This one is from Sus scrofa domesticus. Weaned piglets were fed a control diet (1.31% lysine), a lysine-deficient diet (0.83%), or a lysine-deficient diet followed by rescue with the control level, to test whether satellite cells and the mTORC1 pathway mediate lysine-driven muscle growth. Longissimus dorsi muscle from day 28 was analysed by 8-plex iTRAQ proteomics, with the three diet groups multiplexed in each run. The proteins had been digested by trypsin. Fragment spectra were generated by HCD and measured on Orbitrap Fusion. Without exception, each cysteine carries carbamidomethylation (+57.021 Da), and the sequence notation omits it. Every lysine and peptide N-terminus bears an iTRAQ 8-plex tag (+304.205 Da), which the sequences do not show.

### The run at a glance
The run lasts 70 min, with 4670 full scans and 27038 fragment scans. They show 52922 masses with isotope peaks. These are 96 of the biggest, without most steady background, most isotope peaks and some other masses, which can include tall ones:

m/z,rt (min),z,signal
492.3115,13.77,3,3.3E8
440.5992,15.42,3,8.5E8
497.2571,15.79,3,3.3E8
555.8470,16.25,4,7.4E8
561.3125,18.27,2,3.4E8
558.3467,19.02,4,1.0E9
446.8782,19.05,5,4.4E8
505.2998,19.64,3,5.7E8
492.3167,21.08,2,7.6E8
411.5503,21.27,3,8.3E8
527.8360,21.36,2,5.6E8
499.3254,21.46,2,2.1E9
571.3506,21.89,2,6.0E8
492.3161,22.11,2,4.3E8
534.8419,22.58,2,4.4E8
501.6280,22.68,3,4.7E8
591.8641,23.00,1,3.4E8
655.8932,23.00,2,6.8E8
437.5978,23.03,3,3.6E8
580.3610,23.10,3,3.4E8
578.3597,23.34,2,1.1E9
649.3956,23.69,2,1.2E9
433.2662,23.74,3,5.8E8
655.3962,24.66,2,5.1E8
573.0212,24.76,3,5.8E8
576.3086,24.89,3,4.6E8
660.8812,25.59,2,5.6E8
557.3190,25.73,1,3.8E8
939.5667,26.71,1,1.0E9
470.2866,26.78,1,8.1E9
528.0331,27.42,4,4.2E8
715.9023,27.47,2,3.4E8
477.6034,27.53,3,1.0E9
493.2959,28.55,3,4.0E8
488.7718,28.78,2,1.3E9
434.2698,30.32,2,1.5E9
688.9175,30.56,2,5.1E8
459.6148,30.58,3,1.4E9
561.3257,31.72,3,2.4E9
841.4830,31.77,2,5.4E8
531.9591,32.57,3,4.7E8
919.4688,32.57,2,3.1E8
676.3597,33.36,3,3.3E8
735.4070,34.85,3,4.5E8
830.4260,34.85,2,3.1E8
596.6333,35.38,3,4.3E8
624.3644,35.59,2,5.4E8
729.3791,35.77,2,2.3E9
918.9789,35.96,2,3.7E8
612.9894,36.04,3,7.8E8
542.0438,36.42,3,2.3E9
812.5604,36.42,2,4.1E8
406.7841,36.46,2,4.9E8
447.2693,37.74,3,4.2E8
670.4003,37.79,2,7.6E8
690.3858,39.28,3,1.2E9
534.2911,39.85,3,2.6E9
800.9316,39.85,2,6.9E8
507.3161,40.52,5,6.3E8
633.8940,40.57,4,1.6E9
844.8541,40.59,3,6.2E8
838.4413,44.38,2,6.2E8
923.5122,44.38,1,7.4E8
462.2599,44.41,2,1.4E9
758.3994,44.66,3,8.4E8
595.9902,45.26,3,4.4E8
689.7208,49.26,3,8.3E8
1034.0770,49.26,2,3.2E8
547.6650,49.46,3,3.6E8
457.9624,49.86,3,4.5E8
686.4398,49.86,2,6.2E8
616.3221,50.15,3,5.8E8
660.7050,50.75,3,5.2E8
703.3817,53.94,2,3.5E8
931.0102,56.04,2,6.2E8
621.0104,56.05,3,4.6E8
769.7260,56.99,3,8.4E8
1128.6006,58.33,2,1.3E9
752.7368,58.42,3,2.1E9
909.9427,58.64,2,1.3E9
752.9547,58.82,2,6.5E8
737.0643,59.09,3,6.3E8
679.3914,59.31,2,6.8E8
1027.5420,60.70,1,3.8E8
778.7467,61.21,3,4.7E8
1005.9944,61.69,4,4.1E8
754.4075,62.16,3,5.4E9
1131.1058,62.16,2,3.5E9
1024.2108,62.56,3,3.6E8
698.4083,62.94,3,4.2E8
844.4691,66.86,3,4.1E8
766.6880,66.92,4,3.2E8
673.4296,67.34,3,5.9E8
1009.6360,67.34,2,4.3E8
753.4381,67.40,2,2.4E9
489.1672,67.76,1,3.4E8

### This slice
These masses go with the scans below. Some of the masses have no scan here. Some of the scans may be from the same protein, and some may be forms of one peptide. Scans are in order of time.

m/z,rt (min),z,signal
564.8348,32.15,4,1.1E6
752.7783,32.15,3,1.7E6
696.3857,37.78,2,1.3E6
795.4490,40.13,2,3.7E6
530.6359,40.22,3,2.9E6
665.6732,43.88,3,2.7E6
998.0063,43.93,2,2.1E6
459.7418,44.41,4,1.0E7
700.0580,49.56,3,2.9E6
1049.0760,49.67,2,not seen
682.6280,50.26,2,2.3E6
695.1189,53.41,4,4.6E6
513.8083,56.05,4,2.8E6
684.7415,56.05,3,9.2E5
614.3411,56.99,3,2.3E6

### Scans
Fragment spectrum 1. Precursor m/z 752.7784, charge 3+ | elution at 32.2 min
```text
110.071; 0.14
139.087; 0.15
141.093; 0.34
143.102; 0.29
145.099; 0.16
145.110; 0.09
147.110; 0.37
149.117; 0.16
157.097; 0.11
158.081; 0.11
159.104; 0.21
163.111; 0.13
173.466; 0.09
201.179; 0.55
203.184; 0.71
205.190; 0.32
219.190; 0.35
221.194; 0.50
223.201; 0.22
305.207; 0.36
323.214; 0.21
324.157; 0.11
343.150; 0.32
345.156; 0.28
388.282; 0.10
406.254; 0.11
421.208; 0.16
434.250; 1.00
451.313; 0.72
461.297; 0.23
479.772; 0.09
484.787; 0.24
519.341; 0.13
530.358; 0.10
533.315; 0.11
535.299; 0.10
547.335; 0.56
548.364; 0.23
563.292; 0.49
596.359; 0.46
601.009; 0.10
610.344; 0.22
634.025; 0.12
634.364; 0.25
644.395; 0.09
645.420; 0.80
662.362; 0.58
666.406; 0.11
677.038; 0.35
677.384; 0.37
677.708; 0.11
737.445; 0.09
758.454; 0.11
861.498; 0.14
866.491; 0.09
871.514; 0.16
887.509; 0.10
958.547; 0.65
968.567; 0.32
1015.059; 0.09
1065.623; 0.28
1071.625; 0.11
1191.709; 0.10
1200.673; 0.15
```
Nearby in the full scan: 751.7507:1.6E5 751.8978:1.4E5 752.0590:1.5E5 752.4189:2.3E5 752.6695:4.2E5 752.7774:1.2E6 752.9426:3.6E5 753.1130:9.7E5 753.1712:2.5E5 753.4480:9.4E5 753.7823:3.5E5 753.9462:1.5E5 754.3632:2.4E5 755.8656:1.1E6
Peak labels: 451.31 is y1+; 548.36 is y2+; 645.42 is y3+; 323.21 is y3++; 871.51 is y5+; 968.57 is y6+; 484.79 is y6++; 1065.62 is y7+; 533.32 is y7++; 434.25 is b1+; 563.29 is b2+; 662.36 is b3+; 1191.71 is b5+; 596.36 is b5++; 530.36 is y2-H2O+; 406.25 is a1+; 535.30 is a2+; 634.36 is a3+; 421.21 is internal PPPE
Call: EEVPKPPPEPPK (confidence 0.99)
Source protein: Ryanodine receptor 1 (RYR1, P16960)

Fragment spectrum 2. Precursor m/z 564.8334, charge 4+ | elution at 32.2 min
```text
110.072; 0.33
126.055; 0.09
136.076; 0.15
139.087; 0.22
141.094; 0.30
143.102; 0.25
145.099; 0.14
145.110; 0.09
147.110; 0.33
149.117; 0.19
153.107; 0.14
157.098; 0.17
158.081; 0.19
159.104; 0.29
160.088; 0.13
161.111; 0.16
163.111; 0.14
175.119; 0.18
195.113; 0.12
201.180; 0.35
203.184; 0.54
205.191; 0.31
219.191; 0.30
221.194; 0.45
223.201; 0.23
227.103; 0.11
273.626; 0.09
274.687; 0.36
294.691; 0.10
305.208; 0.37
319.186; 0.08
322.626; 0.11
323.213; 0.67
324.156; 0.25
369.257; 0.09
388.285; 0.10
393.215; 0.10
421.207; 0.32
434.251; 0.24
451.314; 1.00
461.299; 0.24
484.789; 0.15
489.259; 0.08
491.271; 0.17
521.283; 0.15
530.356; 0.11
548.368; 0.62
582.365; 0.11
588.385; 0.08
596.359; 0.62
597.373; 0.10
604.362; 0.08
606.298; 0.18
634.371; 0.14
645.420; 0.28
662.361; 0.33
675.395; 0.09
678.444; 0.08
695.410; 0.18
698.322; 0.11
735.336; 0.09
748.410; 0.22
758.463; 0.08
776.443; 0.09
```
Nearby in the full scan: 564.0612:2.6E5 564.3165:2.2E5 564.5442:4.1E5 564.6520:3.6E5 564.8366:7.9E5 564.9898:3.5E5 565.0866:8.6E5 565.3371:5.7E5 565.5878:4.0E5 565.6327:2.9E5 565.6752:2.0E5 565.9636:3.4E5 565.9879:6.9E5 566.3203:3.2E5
The same neutral mass as scan 1, at another charge and at about the same time. Shared peaks include that scan's b1+, b3+, b5++, y1+, y2+, y3+, y3++ and y6++.
Peak labels: 451.31 is y1+; 548.37 is y2+; 274.69 is y2++; 645.42 is y3+; 323.21 is y3++; 484.79 is y6++; 434.25 is b1+; 662.36 is b3+; 596.36 is b5++; 530.36 is y2-H2O+; 634.37 is a3+; 324.16 is internal PPE; 421.21 is internal PPPE; 758.46 is internal EVPK
Call: EEVPKPPPEPPK (confidence 0.99)
Source protein: Ryanodine receptor 1 (RYR1, P16960)

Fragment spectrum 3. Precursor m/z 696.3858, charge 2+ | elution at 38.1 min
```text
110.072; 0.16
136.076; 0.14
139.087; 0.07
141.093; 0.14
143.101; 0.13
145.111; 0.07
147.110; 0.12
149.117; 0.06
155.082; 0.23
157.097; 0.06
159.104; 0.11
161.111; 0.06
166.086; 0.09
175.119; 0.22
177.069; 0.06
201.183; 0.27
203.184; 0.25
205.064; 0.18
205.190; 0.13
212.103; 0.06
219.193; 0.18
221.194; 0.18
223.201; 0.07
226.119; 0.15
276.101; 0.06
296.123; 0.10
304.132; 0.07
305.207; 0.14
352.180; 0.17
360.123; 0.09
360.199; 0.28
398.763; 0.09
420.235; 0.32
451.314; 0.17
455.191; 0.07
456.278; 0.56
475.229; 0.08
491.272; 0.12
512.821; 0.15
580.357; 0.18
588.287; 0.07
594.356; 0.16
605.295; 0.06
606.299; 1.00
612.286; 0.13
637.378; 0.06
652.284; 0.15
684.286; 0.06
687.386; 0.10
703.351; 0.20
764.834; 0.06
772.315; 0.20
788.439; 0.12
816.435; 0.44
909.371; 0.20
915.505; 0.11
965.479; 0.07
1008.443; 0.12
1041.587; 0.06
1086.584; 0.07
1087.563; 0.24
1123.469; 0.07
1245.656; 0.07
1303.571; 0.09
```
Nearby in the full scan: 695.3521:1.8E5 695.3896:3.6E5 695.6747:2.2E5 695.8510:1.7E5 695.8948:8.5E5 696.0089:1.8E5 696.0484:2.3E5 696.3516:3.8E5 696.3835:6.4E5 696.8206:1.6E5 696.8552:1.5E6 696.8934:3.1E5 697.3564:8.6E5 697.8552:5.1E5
Peak labels: no assignments
Call: unknown

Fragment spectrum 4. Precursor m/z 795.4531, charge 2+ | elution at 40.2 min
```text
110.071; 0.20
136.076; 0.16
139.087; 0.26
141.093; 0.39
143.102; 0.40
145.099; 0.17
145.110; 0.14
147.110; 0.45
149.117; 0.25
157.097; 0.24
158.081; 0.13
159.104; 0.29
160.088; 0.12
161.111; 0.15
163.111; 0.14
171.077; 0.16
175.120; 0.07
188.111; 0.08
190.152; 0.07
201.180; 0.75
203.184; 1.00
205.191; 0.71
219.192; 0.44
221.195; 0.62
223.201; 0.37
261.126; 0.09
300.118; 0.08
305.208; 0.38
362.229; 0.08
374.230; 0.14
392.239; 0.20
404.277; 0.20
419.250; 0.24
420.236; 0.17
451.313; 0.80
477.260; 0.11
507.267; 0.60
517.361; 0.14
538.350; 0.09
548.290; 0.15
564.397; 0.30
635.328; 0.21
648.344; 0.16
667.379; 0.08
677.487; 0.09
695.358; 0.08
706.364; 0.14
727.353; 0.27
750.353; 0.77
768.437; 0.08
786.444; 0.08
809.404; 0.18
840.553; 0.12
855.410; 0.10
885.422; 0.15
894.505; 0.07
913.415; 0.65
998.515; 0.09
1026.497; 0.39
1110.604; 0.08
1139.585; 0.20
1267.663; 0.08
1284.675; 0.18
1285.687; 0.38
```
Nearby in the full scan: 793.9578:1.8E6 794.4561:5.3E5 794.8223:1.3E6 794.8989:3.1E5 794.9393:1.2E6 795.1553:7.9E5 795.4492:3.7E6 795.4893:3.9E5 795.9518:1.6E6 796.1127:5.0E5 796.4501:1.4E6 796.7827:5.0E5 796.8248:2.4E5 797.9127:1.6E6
Peak labels: 451.31 is y1+; 564.40 is y2+; 677.49 is y3+; 840.55 is y4+; 392.24 is b1+; 507.27 is b2+; 635.33 is b3+; 750.35 is b4+; 913.42 is b5+; 1026.50 is b6+; 1139.59 is b7+; 885.42 is a5+; 786.44 is precursor-H2O++; 136.08 is imm Y
Call: SDQDYILK (confidence 0.99)
Source protein: Proliferation-associated protein 2G4 (PA2G4, A0A0B8RZA9)

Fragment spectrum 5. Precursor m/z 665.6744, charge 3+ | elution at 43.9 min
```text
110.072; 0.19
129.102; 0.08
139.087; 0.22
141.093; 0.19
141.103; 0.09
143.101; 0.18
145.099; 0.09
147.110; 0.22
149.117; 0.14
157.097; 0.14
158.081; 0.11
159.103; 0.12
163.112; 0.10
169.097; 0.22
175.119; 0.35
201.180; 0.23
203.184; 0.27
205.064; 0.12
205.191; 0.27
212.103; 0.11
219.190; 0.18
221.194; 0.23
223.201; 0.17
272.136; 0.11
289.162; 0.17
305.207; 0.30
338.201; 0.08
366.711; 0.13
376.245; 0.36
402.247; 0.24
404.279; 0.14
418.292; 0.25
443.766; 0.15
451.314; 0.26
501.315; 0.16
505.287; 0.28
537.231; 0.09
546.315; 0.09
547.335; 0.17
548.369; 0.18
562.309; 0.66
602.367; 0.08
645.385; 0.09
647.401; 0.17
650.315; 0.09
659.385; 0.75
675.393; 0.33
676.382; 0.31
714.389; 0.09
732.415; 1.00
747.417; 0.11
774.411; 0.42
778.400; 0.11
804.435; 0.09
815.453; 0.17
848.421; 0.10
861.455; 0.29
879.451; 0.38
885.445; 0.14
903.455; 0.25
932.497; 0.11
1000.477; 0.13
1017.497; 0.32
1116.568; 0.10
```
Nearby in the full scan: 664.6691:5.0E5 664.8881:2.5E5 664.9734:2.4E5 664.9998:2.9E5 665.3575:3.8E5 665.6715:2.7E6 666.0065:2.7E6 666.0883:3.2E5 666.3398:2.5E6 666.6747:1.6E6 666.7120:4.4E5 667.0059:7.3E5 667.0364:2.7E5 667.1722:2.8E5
Peak labels: 175.12 is y1+; 289.16 is y2+; 402.25 is y3+; 501.32 is y4+; 602.37 is y5+; 659.39 is y6+; 774.41 is y7+; 903.46 is y8+; 1017.50 is y9+; 1116.57 is y10+; 376.25 is b1+; 505.29 is b2+; 562.31 is b3+; 675.39 is b4+; 732.42 is b5+; 879.45 is b6+; 272.14 is y2-NH3+; 885.45 is y8-H2O+; 1000.48 is y9-NH3+; 815.45 is b6-CH4SO+; 861.46 is b6-H2O+; 647.40 is a4+; 205.06 is internal GM(ox)
Call: AEGLGM(ox)VNEDGTVINR (confidence 0.99)
Source protein: Ryanodine receptor 1 (RYR1, P16960)

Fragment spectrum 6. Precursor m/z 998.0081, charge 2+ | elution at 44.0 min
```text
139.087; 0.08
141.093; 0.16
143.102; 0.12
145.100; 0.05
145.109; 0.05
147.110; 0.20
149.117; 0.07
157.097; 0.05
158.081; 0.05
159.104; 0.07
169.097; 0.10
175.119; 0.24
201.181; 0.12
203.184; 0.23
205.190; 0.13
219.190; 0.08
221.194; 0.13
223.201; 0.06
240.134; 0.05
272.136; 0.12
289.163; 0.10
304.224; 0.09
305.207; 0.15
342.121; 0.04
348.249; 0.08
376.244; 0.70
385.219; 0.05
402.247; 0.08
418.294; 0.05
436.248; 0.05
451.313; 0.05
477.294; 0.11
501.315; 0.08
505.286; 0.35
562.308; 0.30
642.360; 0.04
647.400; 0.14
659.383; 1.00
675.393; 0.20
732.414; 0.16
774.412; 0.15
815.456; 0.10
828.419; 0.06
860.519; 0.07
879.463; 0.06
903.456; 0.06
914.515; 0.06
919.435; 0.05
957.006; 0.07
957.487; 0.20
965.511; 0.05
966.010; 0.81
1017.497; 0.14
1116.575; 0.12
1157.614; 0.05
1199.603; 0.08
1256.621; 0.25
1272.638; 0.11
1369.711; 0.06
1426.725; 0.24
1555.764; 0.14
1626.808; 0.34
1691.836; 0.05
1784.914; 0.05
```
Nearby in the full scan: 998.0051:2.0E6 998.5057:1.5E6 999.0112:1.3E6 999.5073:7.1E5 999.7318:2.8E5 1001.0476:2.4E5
The same neutral mass as scan 5, at another charge and at about the same time. Shared peaks include that scan's y2+, y3+, y4+, y6+, y7+, y8+, y9+ and y10+.
Peak labels: 175.12 is y1+; 289.16 is y2+; 402.25 is y3+; 501.32 is y4+; 659.38 is y6+; 774.41 is y7+; 903.46 is y8+; 1017.50 is y9+; 1116.58 is y10+; 505.29 is b2+; 562.31 is b3+; 675.39 is b4+; 732.41 is b5+; 879.46 is b6+; 272.14 is y2-NH3+; 385.22 is y3-NH3+; 642.36 is y6-NH3+; 1199.60 is y11-CH4SO+; 1256.62 is y12-CH4SO+; 1369.71 is y13-CH4SO+; 1426.73 is y14-CH4SO+; 1555.76 is y15-CH4SO+; 815.46 is b6-CH4SO+; 1157.61 is b9-CH4SO+; 1272.64 is b10-CH4SO+; 477.29 is a2+; 647.40 is a4+; 966.01 is precursor-CH4SO++
Call: AEGLGM(ox)VNEDGTVINR (confidence 0.99)
Source protein: Ryanodine receptor 1 (RYR1, P16960)

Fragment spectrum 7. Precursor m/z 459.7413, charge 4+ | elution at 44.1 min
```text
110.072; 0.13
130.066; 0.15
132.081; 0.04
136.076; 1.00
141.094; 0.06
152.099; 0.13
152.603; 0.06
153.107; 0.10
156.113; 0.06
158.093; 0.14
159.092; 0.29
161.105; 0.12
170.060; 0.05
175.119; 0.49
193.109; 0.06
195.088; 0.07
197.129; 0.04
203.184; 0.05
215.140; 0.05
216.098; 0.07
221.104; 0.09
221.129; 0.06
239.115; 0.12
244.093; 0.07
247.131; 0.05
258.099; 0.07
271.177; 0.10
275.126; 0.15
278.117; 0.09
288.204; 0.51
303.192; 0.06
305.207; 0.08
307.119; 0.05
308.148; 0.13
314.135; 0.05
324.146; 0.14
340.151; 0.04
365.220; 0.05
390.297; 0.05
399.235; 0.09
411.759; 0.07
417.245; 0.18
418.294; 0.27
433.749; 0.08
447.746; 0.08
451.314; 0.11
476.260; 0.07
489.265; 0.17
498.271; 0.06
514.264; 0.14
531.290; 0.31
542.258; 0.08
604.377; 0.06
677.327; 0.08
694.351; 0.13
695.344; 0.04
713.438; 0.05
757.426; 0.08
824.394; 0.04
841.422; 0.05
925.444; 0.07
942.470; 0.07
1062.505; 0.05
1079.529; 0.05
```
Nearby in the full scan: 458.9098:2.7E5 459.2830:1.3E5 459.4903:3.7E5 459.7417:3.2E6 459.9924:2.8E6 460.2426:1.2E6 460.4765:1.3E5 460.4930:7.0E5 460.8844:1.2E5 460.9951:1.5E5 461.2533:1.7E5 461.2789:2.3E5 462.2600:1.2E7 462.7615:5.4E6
Peak labels: no assignments
Call: unidentified

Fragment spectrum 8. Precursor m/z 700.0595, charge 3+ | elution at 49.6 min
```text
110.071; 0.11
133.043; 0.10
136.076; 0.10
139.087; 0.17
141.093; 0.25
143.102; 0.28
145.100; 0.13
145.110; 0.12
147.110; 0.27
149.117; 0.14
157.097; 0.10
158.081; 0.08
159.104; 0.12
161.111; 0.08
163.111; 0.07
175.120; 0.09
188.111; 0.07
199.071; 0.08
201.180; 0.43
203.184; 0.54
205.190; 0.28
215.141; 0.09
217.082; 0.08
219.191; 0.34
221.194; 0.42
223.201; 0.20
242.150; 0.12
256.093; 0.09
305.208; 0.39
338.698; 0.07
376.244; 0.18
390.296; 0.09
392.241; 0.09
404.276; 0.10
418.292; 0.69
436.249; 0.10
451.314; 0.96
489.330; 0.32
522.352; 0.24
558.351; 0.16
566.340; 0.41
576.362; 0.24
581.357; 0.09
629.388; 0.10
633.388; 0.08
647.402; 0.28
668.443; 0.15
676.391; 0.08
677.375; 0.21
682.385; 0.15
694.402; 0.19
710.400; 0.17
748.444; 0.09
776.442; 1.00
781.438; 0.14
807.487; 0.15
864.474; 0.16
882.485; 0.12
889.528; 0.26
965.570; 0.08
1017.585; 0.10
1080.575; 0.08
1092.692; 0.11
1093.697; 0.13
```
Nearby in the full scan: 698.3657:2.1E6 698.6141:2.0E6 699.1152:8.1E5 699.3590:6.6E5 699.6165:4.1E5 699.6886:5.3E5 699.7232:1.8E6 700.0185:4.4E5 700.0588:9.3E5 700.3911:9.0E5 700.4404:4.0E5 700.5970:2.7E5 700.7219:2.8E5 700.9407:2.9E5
Peak labels: 451.31 is y1+; 566.34 is y2+; 694.40 is y3+; 807.49 is y4+; 1080.58 is y7+; 418.29 is b1+; 489.33 is b2+; 576.36 is b3+; 647.40 is b4+; 776.44 is b5+; 889.53 is b6+; 1017.59 is b7+; 676.39 is y3-H2O+; 677.38 is y3-NH3+; 338.70 is y3-H2O++; 558.35 is b3-H2O+; 629.39 is b4-H2O+; 390.30 is a1+; 748.44 is a5+; 199.07 is internal SE-H2O; 217.08 is internal SE; 242.15 is internal LQ
Call: LASAELQGSELQDK selected as M+1 (confidence 0.99)
Source protein: Basal cell adhesion molecule (BCAM, I3L9I6)

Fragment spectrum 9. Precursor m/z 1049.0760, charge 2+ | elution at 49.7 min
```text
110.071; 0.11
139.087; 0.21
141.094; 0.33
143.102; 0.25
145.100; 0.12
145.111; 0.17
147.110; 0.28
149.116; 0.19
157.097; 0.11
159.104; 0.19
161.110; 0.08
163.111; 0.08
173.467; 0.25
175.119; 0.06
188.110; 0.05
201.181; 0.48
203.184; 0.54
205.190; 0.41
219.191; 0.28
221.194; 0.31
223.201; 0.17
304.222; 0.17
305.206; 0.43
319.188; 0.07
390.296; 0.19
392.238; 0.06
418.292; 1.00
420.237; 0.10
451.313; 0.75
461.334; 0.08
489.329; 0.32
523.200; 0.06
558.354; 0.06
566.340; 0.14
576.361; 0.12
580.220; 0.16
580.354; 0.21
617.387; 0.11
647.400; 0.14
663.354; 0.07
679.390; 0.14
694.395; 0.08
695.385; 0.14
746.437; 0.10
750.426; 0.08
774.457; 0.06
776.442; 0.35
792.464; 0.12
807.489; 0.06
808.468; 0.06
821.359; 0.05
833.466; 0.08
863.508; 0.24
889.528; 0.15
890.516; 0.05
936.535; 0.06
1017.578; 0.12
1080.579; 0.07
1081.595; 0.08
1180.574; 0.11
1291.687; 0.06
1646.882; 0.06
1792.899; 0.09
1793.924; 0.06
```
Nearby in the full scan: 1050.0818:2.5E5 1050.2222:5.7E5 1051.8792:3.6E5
Peak labels: 451.31 is y1+; 566.34 is y2+; 694.40 is y3+; 807.49 is y4+; 936.54 is y5+; 1080.58 is y7+; 418.29 is b1+; 489.33 is b2+; 576.36 is b3+; 647.40 is b4+; 776.44 is b5+; 889.53 is b6+; 1017.58 is b7+; 558.35 is b3-H2O+; 390.30 is a1+; 461.33 is a2+
Call: LASAELQGSELQDK (confidence 0.99)
Source protein: Basal cell adhesion molecule (BCAM, I3L9I6)

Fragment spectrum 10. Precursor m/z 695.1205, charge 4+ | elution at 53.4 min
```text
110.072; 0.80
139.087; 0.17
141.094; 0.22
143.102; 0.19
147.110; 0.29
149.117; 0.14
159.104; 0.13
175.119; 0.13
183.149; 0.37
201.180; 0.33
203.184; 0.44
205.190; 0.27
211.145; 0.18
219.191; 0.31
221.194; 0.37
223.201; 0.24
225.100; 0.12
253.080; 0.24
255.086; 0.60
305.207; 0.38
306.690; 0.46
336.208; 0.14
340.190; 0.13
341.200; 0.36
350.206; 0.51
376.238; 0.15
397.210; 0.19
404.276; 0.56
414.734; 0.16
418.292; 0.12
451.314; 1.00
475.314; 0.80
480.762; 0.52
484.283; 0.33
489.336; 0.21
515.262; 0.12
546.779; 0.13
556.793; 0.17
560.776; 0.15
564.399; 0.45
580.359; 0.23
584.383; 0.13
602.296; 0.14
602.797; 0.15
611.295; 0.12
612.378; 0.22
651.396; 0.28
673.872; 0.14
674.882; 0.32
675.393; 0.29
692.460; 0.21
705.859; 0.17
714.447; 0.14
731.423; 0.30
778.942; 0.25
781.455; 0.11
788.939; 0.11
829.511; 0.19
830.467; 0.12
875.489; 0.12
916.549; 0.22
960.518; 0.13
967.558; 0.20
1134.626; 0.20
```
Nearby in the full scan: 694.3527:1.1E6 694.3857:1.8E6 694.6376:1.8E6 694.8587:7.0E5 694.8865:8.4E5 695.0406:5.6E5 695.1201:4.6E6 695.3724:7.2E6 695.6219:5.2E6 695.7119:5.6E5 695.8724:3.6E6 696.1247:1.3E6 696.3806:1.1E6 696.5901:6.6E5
Peak labels: 451.31 is y1+; 564.40 is y2+; 692.46 is y3+; 829.51 is y4+; 916.55 is y5+; 673.87 is y9++; 778.94 is y11++; 404.28 is b1+; 475.31 is b2+; 612.38 is b3+; 306.69 is b3++; 350.21 is b4++; 960.52 is b6+; 480.76 is b6++; 560.78 is b7++; 611.30 is b8++; 341.20 is b4-H2O++; 414.73 is b5-H2O++; 602.30 is b8-H2O++; 602.80 is b8-NH3++; 584.38 is a3+; 183.15 is internal PI-CO; 211.15 is internal PI; 110.07 is imm H
Call: VAHSFNCTPIEGMLSHQLK (confidence 0.99)
Source protein: Proliferation-associated protein 2G4 (PA2G4, A0A0B8RZA9)

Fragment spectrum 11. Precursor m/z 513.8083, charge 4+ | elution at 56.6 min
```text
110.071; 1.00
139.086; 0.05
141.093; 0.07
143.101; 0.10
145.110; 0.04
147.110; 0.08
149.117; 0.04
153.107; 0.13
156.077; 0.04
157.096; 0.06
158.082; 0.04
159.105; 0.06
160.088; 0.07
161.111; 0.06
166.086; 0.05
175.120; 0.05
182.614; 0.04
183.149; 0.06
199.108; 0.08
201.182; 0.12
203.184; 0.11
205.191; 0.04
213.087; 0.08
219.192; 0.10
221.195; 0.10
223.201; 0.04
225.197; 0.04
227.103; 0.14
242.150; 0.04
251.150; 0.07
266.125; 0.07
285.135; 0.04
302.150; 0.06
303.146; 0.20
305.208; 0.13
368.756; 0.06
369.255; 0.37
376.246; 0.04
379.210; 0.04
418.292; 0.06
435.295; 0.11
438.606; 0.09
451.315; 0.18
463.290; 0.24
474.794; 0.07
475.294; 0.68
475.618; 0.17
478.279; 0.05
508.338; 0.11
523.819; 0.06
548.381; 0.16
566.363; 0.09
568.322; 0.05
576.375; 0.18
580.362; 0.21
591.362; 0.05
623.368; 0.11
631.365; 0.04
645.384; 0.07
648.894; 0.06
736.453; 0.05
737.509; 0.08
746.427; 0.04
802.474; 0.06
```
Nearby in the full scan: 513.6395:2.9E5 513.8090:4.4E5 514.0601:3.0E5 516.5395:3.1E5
Peak labels: 166.09 is y1+; 303.15 is y2+; 737.51 is b1+; 369.26 is b1++; 475.29 is b3++; 523.82 is b4++; 580.36 is b5++; 648.89 is b6++; 475.62 is b7+++; 285.14 is y2-H2O+; 213.09 is internal PD; 242.15 is internal QL; 251.15 is internal LH; 266.13 is internal HQ; 379.21 is internal LHQ; 110.07 is imm H
Call: KPDPLHQLVLHF (confidence 0.99)
Source protein: Ryanodine receptor 1 (RYR1, P16960)

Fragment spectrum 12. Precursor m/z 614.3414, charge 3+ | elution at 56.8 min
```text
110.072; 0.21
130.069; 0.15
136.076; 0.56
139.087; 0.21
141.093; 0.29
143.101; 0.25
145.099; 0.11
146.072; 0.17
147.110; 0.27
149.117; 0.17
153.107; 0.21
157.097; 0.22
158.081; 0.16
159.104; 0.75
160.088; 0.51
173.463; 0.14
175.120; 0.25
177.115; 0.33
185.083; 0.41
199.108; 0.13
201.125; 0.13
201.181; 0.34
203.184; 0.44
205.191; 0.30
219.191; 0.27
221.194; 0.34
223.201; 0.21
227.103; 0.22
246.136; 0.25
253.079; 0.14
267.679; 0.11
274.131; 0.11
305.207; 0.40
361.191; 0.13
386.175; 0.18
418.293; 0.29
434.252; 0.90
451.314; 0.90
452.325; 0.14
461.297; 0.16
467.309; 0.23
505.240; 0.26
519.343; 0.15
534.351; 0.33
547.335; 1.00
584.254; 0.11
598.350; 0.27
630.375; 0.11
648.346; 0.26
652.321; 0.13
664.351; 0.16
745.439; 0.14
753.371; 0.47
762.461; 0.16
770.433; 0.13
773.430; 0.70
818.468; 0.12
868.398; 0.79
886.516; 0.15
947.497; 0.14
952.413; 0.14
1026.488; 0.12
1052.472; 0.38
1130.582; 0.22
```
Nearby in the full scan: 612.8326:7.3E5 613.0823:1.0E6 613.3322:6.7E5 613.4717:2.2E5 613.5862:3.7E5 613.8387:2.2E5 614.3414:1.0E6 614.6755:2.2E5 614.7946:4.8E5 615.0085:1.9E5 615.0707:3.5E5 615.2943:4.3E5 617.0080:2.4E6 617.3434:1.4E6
Peak labels: 451.31 is y1+; 598.35 is y2+; 434.25 is b1+; 547.34 is b2+; 773.43 is b4+; 886.52 is b5+; 1130.58 is b7+; 534.35 is y2-CH4SO+; 762.46 is y4-CH4SO+; 519.34 is a2+; 745.44 is a4+; 584.25 is internal PELED
Call: ELPELEDLM(ox)K (confidence 0.99)
Source protein: Glyoxalase domain-containing protein 4 (A0A480YQJ2)

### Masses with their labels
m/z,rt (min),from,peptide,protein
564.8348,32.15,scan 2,EEVPKPPPEPPK,RYR1
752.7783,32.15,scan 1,EEVPKPPPEPPK,RYR1
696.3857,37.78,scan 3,unlabelled,-
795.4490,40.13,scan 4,SDQDYILK,PA2G4
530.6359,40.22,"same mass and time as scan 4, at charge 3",SDQDYILK,PA2G4
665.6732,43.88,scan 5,AEGLGM(ox)VNEDGTVINR,RYR1
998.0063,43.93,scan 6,AEGLGM(ox)VNEDGTVINR,RYR1
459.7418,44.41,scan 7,unlabelled,-
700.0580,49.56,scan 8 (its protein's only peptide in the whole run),LASAELQGSELQDK selected as M+1,BCAM (rests on one peptide)
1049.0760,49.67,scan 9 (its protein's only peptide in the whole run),LASAELQGSELQDK,BCAM (rests on one peptide)
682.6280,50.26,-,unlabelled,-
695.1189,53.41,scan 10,VAHSFNCTPIEGMLSHQLK,PA2G4
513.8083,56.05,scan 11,KPDPLHQLVLHF,RYR1
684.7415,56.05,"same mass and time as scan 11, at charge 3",KPDPLHQLVLHF,RYR1
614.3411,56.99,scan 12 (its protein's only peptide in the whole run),ELPELEDLM(ox)K,Glyoxalase domain-containing protein 4 (A0A480YQJ2) (rests on one peptide)

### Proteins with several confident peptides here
- Scans 1, 2, 5, 6 and 11: 3 peptides of Ryanodine receptor 1 (RYR1, P16960). These scans cover residues 3690-3701, 3848-3863 and 4506-4517 of its 5035 residues.
- Scans 4 and 10: 2 peptides of Proliferation-associated protein 2G4 (PA2G4, A0A0B8RZA9). These scans cover residues 94-101 and 173-191 of its 394 residues.